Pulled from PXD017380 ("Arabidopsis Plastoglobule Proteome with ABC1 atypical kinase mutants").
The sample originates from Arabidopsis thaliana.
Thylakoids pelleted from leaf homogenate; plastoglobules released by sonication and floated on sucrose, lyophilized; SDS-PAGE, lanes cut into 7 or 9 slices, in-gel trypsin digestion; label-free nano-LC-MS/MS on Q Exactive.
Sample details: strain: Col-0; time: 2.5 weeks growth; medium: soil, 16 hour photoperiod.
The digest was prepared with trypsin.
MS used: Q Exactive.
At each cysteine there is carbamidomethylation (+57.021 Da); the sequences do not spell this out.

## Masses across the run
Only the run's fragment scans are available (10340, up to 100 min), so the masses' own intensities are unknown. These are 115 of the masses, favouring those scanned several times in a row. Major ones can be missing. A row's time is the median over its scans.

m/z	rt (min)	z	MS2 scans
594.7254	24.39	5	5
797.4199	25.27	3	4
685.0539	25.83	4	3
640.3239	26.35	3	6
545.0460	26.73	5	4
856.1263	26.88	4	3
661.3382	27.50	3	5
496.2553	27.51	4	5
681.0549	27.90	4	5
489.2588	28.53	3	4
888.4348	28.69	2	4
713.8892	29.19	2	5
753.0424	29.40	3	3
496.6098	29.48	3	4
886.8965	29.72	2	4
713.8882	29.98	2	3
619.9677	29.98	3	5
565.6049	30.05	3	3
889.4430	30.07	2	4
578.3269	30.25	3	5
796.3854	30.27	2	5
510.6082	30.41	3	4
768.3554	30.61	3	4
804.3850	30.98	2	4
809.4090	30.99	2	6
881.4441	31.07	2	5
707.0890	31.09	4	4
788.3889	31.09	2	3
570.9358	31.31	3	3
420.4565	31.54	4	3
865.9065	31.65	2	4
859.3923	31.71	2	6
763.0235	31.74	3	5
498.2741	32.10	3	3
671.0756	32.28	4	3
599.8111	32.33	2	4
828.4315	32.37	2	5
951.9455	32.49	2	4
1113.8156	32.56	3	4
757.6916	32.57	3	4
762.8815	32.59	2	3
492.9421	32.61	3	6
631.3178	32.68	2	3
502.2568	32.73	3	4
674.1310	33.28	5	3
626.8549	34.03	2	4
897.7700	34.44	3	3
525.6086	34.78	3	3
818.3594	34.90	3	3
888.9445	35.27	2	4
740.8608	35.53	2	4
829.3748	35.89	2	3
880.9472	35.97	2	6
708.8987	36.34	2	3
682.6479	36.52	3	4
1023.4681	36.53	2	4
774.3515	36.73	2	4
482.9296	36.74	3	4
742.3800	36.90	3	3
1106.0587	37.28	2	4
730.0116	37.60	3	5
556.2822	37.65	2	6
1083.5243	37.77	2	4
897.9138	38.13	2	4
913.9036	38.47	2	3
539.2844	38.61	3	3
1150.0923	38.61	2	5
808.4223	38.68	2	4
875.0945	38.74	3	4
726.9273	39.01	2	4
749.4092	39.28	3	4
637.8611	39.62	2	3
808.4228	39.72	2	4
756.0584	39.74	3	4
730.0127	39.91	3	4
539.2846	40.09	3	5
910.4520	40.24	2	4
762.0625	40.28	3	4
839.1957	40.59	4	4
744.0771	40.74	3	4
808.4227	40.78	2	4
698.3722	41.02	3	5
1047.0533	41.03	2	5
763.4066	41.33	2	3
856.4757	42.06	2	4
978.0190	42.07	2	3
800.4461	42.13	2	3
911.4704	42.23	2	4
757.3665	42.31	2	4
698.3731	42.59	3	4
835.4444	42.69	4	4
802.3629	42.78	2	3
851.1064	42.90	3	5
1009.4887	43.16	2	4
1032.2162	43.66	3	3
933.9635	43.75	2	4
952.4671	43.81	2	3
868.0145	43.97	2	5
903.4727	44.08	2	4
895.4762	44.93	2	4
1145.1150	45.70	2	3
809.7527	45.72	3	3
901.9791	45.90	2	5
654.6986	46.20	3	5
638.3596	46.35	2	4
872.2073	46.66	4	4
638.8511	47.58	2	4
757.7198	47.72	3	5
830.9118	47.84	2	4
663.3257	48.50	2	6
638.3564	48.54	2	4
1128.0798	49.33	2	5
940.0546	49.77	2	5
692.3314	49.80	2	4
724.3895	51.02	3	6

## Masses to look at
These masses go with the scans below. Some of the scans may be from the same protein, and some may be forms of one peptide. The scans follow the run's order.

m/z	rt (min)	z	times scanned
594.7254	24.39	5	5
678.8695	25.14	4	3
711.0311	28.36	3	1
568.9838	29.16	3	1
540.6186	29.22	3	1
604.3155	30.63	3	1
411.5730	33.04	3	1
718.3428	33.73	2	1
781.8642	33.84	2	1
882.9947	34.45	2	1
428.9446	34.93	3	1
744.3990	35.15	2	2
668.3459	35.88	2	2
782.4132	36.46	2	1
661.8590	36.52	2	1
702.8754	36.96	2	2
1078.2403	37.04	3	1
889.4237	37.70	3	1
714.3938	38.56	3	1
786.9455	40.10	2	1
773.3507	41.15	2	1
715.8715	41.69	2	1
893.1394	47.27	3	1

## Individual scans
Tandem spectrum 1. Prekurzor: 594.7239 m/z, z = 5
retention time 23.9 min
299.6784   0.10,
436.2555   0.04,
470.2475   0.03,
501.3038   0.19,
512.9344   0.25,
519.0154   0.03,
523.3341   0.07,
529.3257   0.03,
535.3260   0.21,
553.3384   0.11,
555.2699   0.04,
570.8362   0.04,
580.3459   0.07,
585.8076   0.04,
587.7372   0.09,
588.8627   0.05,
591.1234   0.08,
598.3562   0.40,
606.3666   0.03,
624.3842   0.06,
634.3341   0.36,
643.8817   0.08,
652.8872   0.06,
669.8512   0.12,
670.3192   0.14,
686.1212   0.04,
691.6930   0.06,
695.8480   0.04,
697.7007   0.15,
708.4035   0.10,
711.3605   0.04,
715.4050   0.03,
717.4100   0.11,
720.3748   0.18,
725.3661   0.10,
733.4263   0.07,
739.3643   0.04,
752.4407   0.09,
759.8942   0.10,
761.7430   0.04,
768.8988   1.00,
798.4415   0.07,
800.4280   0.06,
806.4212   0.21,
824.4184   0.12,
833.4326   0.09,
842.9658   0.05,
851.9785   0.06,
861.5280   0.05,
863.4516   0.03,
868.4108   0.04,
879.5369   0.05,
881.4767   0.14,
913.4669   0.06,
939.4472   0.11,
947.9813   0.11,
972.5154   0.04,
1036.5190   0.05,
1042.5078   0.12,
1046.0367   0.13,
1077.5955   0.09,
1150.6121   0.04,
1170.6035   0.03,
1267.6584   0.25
Putative peptide: EVKPVPTKPVTQEPTAPKEDEAPPKEK (prob. 0.99)
Source protein: Protein TIC 62, chloroplastic (TIC62, Q8H0U5)
Peak annotations: y5 2+ 299.6784; b4-H2O 436.2555; y4 501.3038; y14 3+ 512.9344; b10-H2O 2+ 529.3257; b5-H2O 535.3260; b5 553.3384; y5-H2O 580.3459; y10 2+ 585.8076; b11 2+ 588.8627; precursor-H2O 5+ 591.1234; y5 598.3562; y11 2+ 634.3341; b12-H2O 2+ 643.8817; b12 2+ 652.8872; y12 2+ 669.8512; y19 3+ 697.7007; b13-H2O 2+ 708.4035; y13-H2O 2+ 711.3605; b13 2+ 717.4100; y13 2+ 720.3748; b7-H2O 733.4263; y14-H2O 2+ 759.8942; y14 2+ 768.8988; y7 798.4415; y22 3+ 806.4212; y15-H2O 2+ 824.4184; y15 2+ 833.4326; b16-H2O 2+ 842.9658; b16 2+ 851.9785; b8-H2O 861.5280; b8 879.5369; y8 913.4669; y17-NH3 2+ 939.4472; y17 2+ 947.9813; y9 1042.5078; y19 2+ 1046.0367; b20-H2O 2+ 1077.5955; y10 1170.6035; y11 1267.6584

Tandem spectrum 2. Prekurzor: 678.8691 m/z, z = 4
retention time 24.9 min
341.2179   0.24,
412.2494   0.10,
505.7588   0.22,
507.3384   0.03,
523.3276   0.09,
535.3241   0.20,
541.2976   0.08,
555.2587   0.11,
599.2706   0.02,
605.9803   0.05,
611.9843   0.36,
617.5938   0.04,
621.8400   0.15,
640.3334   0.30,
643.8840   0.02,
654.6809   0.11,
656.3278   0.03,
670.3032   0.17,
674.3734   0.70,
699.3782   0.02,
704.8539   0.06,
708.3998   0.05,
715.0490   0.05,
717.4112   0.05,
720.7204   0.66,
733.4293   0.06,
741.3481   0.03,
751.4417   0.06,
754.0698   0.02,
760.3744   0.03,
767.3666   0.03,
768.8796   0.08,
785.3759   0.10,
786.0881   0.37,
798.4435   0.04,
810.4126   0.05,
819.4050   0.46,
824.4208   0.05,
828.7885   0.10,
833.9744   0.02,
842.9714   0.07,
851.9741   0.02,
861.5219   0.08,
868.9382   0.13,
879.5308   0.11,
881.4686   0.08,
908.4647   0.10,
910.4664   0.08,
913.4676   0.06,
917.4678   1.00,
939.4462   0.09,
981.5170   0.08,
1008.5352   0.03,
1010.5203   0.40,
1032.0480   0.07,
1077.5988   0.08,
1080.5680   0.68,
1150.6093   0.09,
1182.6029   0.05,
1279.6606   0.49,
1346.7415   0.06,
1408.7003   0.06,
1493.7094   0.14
Against scan 1, the neutral mass is about 257.14 Da lighter. Shared peaks include that scan's b8, b13 2+ and b16 2+. Moved by the same mass: scan 1's y5 to 341.2179 (y3 here), y7 to 541.2976 (y5 here), y8 to 656.3278 (y6 here), y9 to 785.3759 (y7 here), y10 to 913.4676 (y8 here).
Putative peptide: EVKPVPTKPVTQEPTAPKEDEAPPK (prob. 0.99)
Source protein: Protein TIC 62, chloroplastic (TIC62, Q8H0U5)
Peak annotations: y3 341.2179; y9 2+ 505.7588; internal PVPTK 523.3276; b5-H2O 535.3241; y5 541.2976; internal PKEDE 599.2706; y17 3+ 611.9843; y23 4+ 621.8400; y12 2+ 640.3334; b12-H2O 2+ 643.8840; y18 3+ 654.6809; y6 656.3278; internal PKEDEA 670.3032; precursor-H2O 4+ 674.3734; y13 2+ 704.8539; b13-H2O 2+ 708.3998; b13 2+ 717.4112; y20 3+ 720.7204; b7-H2O 733.4293; b7 751.4417; y14-NH3 2+ 760.3744; y7-H2O 767.3666; y14 2+ 768.8796; y7 785.3759; y22 3+ 786.0881; y15-H2O 2+ 810.4126; y15 2+ 819.4050; y23 3+ 828.7885; b16-H2O 2+ 842.9714; b16 2+ 851.9741; b8-H2O 861.5219; y16 2+ 868.9382; b8 879.5308; y17-H2O 2+ 908.4647; y8 913.4676; y17 2+ 917.4678; y18 2+ 981.5170; y9 1010.5203; y19 2+ 1032.0480; y20 2+ 1080.5680; y11 1182.6029; y12 1279.6606; y13 1408.7003

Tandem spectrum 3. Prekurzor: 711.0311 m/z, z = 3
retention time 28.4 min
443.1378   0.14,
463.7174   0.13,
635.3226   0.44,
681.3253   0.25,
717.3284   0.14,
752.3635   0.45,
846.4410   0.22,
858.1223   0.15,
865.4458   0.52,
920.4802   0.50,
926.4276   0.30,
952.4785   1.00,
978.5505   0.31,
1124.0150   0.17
Putative peptide: LNPDDDKQNILLAGM[Oxidation]SDKK (prob. 0.90)
Source protein: Pre-mRNA-processing factor 17 (Q9XIJ3)
Peak annotations: b8 2+ 463.7174; y17 3+ 635.3226; y6 681.3253; y7 752.3635; y15 2+ 846.4410; y8 865.4458; y17-CH4SO 2+ 920.4802; b8 926.4276; y17 2+ 952.4785

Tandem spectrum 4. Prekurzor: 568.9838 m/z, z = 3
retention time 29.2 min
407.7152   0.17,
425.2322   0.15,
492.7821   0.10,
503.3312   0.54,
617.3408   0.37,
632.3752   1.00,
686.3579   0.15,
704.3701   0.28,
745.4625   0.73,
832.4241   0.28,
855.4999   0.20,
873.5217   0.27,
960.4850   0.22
Putative peptide: KLM[Oxidation]DISQQLETVKR (prob. 0.90)
Source protein: Long chain acyl-CoA synthetase 9, chloroplastic (LACS9, Q9CAP8)
Peak annotations: b7-H2O 2+ 407.7152; y8-NH3 2+ 492.7821; y4 503.3312; b5 617.3408; y5 632.3752; b6-H2O 686.3579; b6 704.3701; y6 745.4625; b7 832.4241; y7-H2O 855.4999; y7 873.5217; b8 960.4850

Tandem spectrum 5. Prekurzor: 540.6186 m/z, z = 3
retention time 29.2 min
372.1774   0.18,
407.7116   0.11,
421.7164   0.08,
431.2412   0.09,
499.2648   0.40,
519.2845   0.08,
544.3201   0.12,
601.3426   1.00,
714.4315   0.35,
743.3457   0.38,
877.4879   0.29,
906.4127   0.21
Putative peptide: LRNDPM[Oxidation]YLGLQQR (prob. 0.99)
Source protein: NAD-dependent malic enzyme 1, mitochondrial (NAD-ME1, Q9SIU0)
Peak annotations: b6 2+ 372.1774; y3 431.2412; b4 499.2648; precursor-CH4SO 3+ 519.2845; y4 544.3201; y5 601.3426; y6 714.4315; b6 743.3457; y7 877.4879; b7 906.4127

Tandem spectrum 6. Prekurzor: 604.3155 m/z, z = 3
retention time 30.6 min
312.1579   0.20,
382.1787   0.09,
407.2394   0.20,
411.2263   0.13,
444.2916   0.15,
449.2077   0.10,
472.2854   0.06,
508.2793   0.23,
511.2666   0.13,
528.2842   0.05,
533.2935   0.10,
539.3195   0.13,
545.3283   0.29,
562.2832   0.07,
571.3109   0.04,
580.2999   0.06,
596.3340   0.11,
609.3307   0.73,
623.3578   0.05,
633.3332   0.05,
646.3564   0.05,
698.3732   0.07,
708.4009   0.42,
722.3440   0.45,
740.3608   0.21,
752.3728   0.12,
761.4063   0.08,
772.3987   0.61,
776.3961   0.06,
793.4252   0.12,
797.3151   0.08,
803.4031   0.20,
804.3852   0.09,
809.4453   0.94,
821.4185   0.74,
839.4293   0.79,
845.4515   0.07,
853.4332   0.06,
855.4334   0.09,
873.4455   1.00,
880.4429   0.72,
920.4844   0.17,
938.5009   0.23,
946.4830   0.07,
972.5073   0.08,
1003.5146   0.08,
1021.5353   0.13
Putative peptide: ENGVKPDVVTYTTLM[Oxidation]K (prob. 0.99)
Source protein: Pentatricopeptide repeat-containing protein At5g42310, chloroplastic (CRP1, Q8L844)
Peak annotations: internal PDV 312.1579; b4-H2O 382.1787; y3 407.2394; internal PDVV 411.2263; y4 508.2793; b10-H2O 2+ 511.2666; b5 528.2842; y5 609.3307; y11-H2O 2+ 633.3332; y6-CH4SO 708.4009; b7-H2O 722.3440; b7 740.3608; y6 772.3987; y7-CH4SO 809.4453; b8-H2O 821.4185; b8 839.4293; y7-H2O 855.4334; y7 873.4455; b9-H2O 920.4844; b9 938.5009; y8 972.5073; b10-H2O 1021.5353

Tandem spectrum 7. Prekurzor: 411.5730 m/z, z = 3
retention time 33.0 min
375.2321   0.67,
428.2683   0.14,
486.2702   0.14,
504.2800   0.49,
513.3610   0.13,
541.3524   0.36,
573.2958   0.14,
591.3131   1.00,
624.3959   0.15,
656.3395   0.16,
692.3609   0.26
Putative peptide: KLWLTSESLR (prob. 0.99)
Source protein: Probable methyltransferase PMT8 (At1g04430, Q940J9) (or a close relative)
Peak annotations: b3 428.2683; y4-H2O 486.2702; y4 504.2800; a4 513.3610; b4 541.3524; y5 591.3131; b5-H2O 624.3959; y6 692.3609

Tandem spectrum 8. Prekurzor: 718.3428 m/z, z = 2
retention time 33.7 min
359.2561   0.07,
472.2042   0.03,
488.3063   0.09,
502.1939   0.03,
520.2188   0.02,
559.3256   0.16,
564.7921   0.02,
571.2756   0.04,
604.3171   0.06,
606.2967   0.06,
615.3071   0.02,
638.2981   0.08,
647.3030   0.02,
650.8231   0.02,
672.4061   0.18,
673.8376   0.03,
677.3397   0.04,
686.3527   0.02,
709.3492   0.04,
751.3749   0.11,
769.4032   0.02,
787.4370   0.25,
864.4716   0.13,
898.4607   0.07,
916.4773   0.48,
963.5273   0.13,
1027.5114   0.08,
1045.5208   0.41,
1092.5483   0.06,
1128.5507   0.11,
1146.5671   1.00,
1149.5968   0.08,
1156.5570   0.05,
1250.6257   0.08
Putative peptide: AAM[Oxidation]TEEDLAELAR (prob. 0.99)
Source protein: Presequence protease 1, chloroplastic/mitochondrial (PREP1, Q9LJL3)
Peak annotations: b5-H2O 502.1939; y5 559.3256; y11-CH4SO 2+ 615.3071; y11-H2O 2+ 638.2981; y11 2+ 647.3030; y6 672.4061; y7 787.4370; y8-H2O 898.4607; y8 916.4773; y9-H2O 1027.5114; y9 1045.5208; y10-H2O 1128.5507; y10 1146.5671

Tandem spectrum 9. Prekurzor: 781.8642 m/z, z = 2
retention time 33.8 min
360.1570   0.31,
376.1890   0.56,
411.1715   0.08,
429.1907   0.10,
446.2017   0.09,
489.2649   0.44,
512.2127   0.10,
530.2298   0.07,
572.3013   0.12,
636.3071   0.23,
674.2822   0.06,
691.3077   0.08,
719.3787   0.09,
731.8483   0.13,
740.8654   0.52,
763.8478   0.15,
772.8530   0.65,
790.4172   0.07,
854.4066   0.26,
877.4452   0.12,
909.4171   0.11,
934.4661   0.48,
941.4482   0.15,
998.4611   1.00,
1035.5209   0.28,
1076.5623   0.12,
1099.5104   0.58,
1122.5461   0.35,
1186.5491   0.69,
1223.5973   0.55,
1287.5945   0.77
Putative peptide: QFTSTGSAFM[Oxidation]IGDGK (prob. 0.99)
Source protein: Protease Do-like 2, chloroplastic (DEGP2, O82261)
Peak annotations: b3-NH3 360.1570; y4 376.1890; b4-H2O 446.2017; y5 489.2649; y6 636.3071; b7-H2O 691.3077; y7-CH4SO 719.3787; precursor-H2O 2+ 772.8530; y8-CH4SO 790.4172; y8 854.4066; y9-CH4SO 877.4452; b9-H2O 909.4171; y10-CH4SO 934.4661; y9 941.4482; y10 998.4611; y11-CH4SO 1035.5209; y11 1099.5104; y12-CH4SO 1122.5461; y12 1186.5491; y13-CH4SO 1223.5973; y13 1287.5945

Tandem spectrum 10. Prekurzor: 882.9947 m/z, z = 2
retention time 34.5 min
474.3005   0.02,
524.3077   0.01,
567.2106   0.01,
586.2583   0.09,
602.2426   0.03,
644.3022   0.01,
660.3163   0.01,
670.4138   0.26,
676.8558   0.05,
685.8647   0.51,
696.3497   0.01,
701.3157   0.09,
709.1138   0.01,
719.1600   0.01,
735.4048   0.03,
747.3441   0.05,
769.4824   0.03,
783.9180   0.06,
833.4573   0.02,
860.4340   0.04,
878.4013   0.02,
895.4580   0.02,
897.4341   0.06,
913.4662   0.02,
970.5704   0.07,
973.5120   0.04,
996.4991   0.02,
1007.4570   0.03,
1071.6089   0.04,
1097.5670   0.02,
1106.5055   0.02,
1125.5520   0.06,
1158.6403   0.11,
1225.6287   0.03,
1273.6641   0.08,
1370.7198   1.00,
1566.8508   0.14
Putative peptide: VVPVPDSTSNVPVVEVK (prob. 0.99)
Source protein: Protein TIC 62, chloroplastic (TIC62, Q8H0U5)
Peak annotations: y4 474.3005; internal PVVEV 524.3077; internal PDSTSN 602.2426; y6 670.4138; y13-H2O 2+ 676.8558; y13 2+ 685.8647; y14 2+ 735.4048; y7 769.4824; y15 2+ 783.9180; y16 2+ 833.4573; y9 970.5704; b10 996.4991; y10 1071.6089; y11 1158.6403; y12 1273.6641; y13 1370.7198; y15 1566.8508

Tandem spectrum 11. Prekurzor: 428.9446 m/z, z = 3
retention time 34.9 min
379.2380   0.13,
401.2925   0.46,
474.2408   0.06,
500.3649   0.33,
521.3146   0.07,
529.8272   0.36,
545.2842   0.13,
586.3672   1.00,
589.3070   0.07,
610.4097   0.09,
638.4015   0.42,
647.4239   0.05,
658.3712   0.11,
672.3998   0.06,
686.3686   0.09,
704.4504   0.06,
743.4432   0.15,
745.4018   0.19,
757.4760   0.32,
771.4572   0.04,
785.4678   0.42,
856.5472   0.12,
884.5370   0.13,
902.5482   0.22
Putative peptide: ILRPTGFVIIR (prob. 0.99)
Source protein: Probable methyltransferase PMT8 (At1g04430, Q940J9)
Peak annotations: y3 401.2925; y4 500.3649; y9-NH3 2+ 521.3146; y9 2+ 529.8272; y10 2+ 586.3672; b6 638.4015; y5 647.4239; y6 704.4504; a7 757.4760; b7 785.4678; a8 856.5472; b8 884.5370; y8 902.5482

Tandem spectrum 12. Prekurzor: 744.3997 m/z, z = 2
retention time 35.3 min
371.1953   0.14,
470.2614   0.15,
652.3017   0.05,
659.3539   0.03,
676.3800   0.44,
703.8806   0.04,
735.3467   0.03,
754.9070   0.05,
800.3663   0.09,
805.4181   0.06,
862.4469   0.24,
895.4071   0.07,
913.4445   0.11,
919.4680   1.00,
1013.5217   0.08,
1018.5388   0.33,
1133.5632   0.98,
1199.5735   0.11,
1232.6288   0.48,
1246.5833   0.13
Putative peptide: GVVVDVGGEPGYAIR (prob. 0.99)
Source protein: Long chain acyl-CoA synthetase 9, chloroplastic (LACS9, Q9CAP8)
Peak annotations: internal VDVG 371.1953; b5 470.2614; y6-NH3 659.3539; y6 676.3800; y7 805.4181; y8 862.4469; y9 919.4680; y10 1018.5388; y11 1133.5632; y12 1232.6288

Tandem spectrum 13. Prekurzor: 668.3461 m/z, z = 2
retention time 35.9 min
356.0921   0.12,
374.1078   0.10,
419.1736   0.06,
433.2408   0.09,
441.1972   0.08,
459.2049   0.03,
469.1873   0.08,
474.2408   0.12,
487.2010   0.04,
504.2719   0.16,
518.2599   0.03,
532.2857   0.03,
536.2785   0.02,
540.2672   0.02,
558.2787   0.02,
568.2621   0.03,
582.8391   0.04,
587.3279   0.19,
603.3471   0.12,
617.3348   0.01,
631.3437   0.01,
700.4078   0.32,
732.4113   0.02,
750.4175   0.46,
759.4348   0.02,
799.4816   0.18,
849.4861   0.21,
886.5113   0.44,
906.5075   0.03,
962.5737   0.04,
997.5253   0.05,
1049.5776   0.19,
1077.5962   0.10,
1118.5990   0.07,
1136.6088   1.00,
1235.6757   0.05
Putative peptide: EEDLVFVAGATGK (prob. 0.99)
Source protein: Protein TIC 62, chloroplastic (TIC62, Q8H0U5)
Peak annotations: y5 433.2408; b4-H2O 469.1873; b4 487.2010; y6 504.2719; b5-H2O 568.2621; y7 603.3471; y8-H2O 732.4113; y8 750.4175; y9 849.4861; y10 962.5737; y11 1077.5962

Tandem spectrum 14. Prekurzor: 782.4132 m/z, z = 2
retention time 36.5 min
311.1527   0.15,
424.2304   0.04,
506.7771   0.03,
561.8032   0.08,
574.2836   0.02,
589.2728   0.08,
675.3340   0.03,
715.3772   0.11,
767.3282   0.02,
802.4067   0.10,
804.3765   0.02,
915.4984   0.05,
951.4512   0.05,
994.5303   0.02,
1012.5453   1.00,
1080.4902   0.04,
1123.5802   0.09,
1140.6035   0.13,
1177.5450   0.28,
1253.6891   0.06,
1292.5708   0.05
Putative peptide: FYIQPLSPTEAAAR (prob. 0.90)
Source protein: Oxygen-evolving enhancer protein 3-2, chloroplastic (PSBQ2, Q41932)
Peak annotations: y10 2+ 506.7771; y11-H2O 2+ 561.8032; y7 715.3772; y8 802.4067; y9 915.4984; y10-H2O 994.5303; y10 1012.5453; y11-NH3 1123.5802; y11 1140.6035; y12 1253.6891

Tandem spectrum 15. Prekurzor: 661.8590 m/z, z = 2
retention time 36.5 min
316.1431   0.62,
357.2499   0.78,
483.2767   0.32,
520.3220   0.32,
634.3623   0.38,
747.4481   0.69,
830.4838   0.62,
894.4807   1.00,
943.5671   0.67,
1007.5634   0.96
Putative peptide: SEVLM[Oxidation]INYPIK (prob. 0.99)
Source protein: Phosphoglucan phosphatase LSF1, chloroplastic (LSF1, F4J117)
Peak annotations: y3 357.2499; y4 520.3220; y5 634.3623; y6 747.4481; y7-CH4SO 830.4838; y7 894.4807; y8-CH4SO 943.5671; y8 1007.5634

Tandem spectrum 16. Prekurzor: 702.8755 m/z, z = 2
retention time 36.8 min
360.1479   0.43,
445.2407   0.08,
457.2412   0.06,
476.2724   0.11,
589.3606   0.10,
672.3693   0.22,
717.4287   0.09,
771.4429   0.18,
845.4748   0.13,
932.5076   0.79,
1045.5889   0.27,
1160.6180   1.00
Putative peptide: LMDISQQLETVK (prob. 0.99)
Source protein: Long chain acyl-CoA synthetase 9, chloroplastic (LACS9, Q9CAP8)
Peak annotations: internal ISQQ 457.2412; y4 476.2724; y5 589.3606; y7 845.4748; y8 932.5076; y9 1045.5889; y10 1160.6180

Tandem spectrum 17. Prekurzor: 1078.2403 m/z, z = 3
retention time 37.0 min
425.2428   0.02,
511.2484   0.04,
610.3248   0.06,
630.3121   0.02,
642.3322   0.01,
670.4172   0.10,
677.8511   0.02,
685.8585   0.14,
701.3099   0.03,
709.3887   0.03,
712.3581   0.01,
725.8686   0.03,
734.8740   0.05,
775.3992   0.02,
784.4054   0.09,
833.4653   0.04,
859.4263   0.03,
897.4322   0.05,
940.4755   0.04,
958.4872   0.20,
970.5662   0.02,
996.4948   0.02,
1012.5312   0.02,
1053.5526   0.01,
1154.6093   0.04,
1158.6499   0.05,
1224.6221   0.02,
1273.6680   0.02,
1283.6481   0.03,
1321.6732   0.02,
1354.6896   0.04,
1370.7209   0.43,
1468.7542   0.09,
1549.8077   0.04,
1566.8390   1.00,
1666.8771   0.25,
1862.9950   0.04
Against scan 10, the neutral mass is about 1467.72 Da heavier. Recurring here: that scan's y6, y9, y11, y12, y13, y13 2+, y15 and y16 2+.
Putative peptide: SKEVDATQVPVEANVVPVPDSTSNVPVVEVK (prob. 0.90)
Source protein: Protein TIC 62, chloroplastic (TIC62, Q8H0U5)
Peak annotations: internal VPVE 425.2428; internal PVEANV 610.3248; b6 630.3121; b12 2+ 642.3322; y6 670.4172; b13 2+ 677.8511; y13 2+ 685.8585; b14-H2O 2+ 725.8686; b14 2+ 734.8740; b15-H2O 2+ 775.3992; b15 2+ 784.4054; y16 2+ 833.4653; b8 859.4263; b9-H2O 940.4755; b9 958.4872; y9 970.5662; b11 1154.6093; y11 1158.6499; y12 1273.6680; b12 1283.6481; b26-H2O 2+ 1321.6732; b13 1354.6896; y13 1370.7209; b14 1468.7542; b15-H2O 1549.8077; y15 1566.8390; b16 1666.8771; b18 1862.9950

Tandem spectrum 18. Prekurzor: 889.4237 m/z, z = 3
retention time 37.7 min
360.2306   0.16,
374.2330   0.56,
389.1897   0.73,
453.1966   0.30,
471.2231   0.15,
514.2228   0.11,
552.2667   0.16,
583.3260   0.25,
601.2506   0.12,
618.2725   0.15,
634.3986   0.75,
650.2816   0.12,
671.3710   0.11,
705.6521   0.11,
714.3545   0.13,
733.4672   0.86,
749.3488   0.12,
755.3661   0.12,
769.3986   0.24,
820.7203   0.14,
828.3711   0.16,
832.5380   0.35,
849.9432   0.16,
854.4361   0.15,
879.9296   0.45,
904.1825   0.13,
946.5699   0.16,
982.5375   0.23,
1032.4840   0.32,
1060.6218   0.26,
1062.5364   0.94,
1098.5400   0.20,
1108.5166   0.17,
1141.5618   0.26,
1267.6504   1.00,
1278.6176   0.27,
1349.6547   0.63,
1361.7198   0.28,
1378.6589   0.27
Putative peptide: VNTSSELDQDSEDGENNVVFIVQK (prob. 0.90)
Source protein: Probable methyltransferase PMT8 (At1g04430, Q940J9)
Peak annotations: internal VFI 360.2306; b5-H2O 471.2231; b6-NH3 601.2506; b6 618.2725; y5 634.3986; y6 733.4672; b8-H2O 828.3711; y7 832.5380; y8 946.5699; y9 1060.6218; y12 1361.7198

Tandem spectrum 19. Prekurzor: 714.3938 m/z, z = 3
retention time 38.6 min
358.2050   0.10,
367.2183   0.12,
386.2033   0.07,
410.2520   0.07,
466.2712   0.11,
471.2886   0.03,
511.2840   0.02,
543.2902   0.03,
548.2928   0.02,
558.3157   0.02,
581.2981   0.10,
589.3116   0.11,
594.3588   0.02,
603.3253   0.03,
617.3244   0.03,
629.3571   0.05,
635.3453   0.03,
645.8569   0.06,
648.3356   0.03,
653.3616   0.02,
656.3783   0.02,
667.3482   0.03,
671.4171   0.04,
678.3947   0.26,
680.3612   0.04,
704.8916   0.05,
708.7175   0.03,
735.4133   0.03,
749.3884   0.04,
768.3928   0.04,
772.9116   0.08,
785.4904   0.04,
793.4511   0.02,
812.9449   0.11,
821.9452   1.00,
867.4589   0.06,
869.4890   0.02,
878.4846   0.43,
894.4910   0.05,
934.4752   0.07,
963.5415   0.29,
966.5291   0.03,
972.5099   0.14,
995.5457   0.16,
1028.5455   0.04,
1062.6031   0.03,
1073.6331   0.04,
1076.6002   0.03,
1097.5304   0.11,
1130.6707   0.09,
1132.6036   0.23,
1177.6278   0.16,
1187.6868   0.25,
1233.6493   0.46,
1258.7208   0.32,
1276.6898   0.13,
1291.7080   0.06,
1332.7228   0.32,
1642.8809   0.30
Putative peptide: SQGILPNVVTHTTLVDVYGK (prob. 0.99)
Source protein: Pentatricopeptide repeat-containing protein At5g42310, chloroplastic (CRP1, Q8L844)
Peak annotations: b4 386.2033; y4 466.2712; y5 581.2981; y11 2+ 617.3244; y6 680.3612; precursor-NH3 3+ 708.7175; y7 793.4511; y15-H2O 2+ 812.9449; y15 2+ 821.9452; y16-H2O 2+ 869.4890; y16 2+ 878.4846; y8 894.4910; y18 2+ 963.5415; y9 995.5457; y10 1132.6036; y11 1233.6493; y12 1332.7228; y15 1642.8809

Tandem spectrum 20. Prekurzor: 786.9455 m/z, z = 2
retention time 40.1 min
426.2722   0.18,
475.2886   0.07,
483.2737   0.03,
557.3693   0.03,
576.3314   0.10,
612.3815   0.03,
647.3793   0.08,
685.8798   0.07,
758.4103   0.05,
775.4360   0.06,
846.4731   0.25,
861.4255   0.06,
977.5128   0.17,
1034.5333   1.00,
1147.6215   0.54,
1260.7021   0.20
Putative peptide: ALQLLGMAQATGLSAK (prob. 0.99)
Source protein: Pentatricopeptide repeat-containing protein At5g42310, chloroplastic (CRP1, Q8L844)
Peak annotations: b4 426.2722; y5 475.2886; y6 576.3314; y7 647.3793; y14-H2O 2+ 685.8798; y8-NH3 758.4103; y8 775.4360; y9 846.4731; y10 977.5128; y11 1034.5333; y12 1147.6215; y13 1260.7021

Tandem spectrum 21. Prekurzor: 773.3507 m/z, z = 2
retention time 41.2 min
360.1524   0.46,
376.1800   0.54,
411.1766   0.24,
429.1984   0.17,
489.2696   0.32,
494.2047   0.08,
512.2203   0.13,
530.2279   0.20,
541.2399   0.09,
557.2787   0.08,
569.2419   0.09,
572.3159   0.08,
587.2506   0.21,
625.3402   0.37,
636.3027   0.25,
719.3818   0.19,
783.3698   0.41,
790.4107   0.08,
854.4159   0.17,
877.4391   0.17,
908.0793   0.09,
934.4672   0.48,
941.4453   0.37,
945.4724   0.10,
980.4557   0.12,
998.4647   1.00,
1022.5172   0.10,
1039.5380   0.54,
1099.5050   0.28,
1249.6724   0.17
Relative to scan 9, the neutral mass is about 17.03 Da lighter. The peaks in common include scan 9's y4, y5, y6, y8, y9, y10 and y11.
Putative peptide: [Gln->pyro-Glu]-QFTSTGSAFM[Oxidation]IGDGK (prob. 0.99)
Source protein: Protease Do-like 2, chloroplastic (DEGP2, O82261)
Peak annotations: b3 360.1524; y4 376.1800; y5 489.2696; b5-H2O 530.2279; b6-H2O 587.2506; y6 636.3027; y7 783.3698; y8-CH4SO 790.4107; y8 854.4159; y9-CH4SO 877.4391; y10-CH4SO 934.4672; y9 941.4453; y10-H2O 980.4557; y10 998.4647; y11 1099.5050

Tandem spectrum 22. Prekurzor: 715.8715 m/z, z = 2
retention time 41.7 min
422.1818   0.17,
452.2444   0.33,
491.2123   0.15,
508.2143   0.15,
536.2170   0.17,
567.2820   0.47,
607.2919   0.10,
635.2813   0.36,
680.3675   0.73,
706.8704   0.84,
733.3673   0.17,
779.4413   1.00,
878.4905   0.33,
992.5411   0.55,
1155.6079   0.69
Putative peptide: QFYNVVIDTFGK (prob. 0.99)
Source protein: Pentatricopeptide repeat-containing protein At5g42310, chloroplastic (CRP1, Q8L844)
Peak annotations: y4 452.2444; b4-NH3 536.2170; y5 567.2820; b5-NH3 635.2813; y6 680.3675; precursor-H2O 2+ 706.8704; b6-H2O 733.3673; y7 779.4413; y8 878.4905; y9 992.5411; y10 1155.6079

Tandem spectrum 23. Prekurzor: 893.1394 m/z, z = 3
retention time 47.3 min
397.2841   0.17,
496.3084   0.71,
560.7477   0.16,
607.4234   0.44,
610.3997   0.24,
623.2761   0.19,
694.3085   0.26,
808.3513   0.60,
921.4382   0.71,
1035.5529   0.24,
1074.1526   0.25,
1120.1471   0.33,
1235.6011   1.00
Putative peptide: VM[Oxidation]TSDGLKPSLLALNSLINAFGEDR (prob. 0.60)
Source protein: Pentatricopeptide repeat-containing protein At5g42310, chloroplastic (CRP1, Q8L844), if the peptide is right
Peak annotations: y5 623.2761; y6 694.3085; y7 808.3513; y8 921.4382; y11 1235.6011

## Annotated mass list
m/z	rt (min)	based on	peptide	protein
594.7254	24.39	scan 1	EVKPVPTKPVTQEPTAPKEDEAPPKEK	TIC62
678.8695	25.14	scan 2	EVKPVPTKPVTQEPTAPKEDEAPPK	TIC62
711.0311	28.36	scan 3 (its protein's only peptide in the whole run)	LNPDDDKQNILLAGM[Oxidation]SDKK	Pre-mRNA-processing factor 17 (Q9XIJ3) (rests on one peptide)
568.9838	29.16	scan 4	KLM[Oxidation]DISQQLETVKR	LACS9
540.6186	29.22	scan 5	LRNDPM[Oxidation]YLGLQQR	NAD-ME1
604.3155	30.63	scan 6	ENGVKPDVVTYTTLM[Oxidation]K	CRP1
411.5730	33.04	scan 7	KLWLTSESLR	At1g04430 (or a close relative)
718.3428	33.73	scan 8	AAM[Oxidation]TEEDLAELAR	PREP1
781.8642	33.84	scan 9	QFTSTGSAFM[Oxidation]IGDGK	DEGP2
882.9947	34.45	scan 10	VVPVPDSTSNVPVVEVK	TIC62
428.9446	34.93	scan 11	ILRPTGFVIIR	At1g04430
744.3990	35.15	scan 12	GVVVDVGGEPGYAIR	LACS9
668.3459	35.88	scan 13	EEDLVFVAGATGK	TIC62
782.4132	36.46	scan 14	FYIQPLSPTEAAAR	PSBQ2
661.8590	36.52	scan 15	SEVLM[Oxidation]INYPIK	LSF1
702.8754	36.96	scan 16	LMDISQQLETVK	LACS9
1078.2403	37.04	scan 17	SKEVDATQVPVEANVVPVPDSTSNVPVVEVK	TIC62
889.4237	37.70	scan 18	VNTSSELDQDSEDGENNVVFIVQK	At1g04430
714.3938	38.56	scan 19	SQGILPNVVTHTTLVDVYGK	CRP1
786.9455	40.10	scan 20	ALQLLGMAQATGLSAK	CRP1
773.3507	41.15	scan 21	[Gln->pyro-Glu]-QFTSTGSAFM[Oxidation]IGDGK	DEGP2
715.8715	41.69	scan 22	QFYNVVIDTFGK	CRP1
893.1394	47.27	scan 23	VM[Oxidation]TSDGLKPSLLALNSLINAFGEDR (uncertain)	CRP1, if the peptide is right

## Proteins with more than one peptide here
- Scans 1, 2, 10, 13 and 17: 5 peptides of Protein TIC 62, chloroplastic (TIC62, Q8H0U5). These scans cover residues 80-92, 344-370 and 405-435 of its 641 residues.
- Scans 4, 12 and 16: 3 peptides of Long chain acyl-CoA synthetase 9, chloroplastic (LACS9, Q9CAP8). These scans cover residues 28-42 and 191-204 of its 691 residues.
- Scans 6, 19, 20 and 22: 4 peptides of Pentatricopeptide repeat-containing protein At5g42310, chloroplastic (CRP1, Q8L844). These scans cover residues 288-303, 445-456, 542-561 and 647-662 of its 709 residues. Scan 23 may belong here too.
- Scans 7, 11 and 18: 3 peptides of Probable methyltransferase PMT8 (At1g04430, Q940J9). These scans cover residues 551-561 and 587-620 of its 623 residues. 1 of the peptides could also come from a close relative.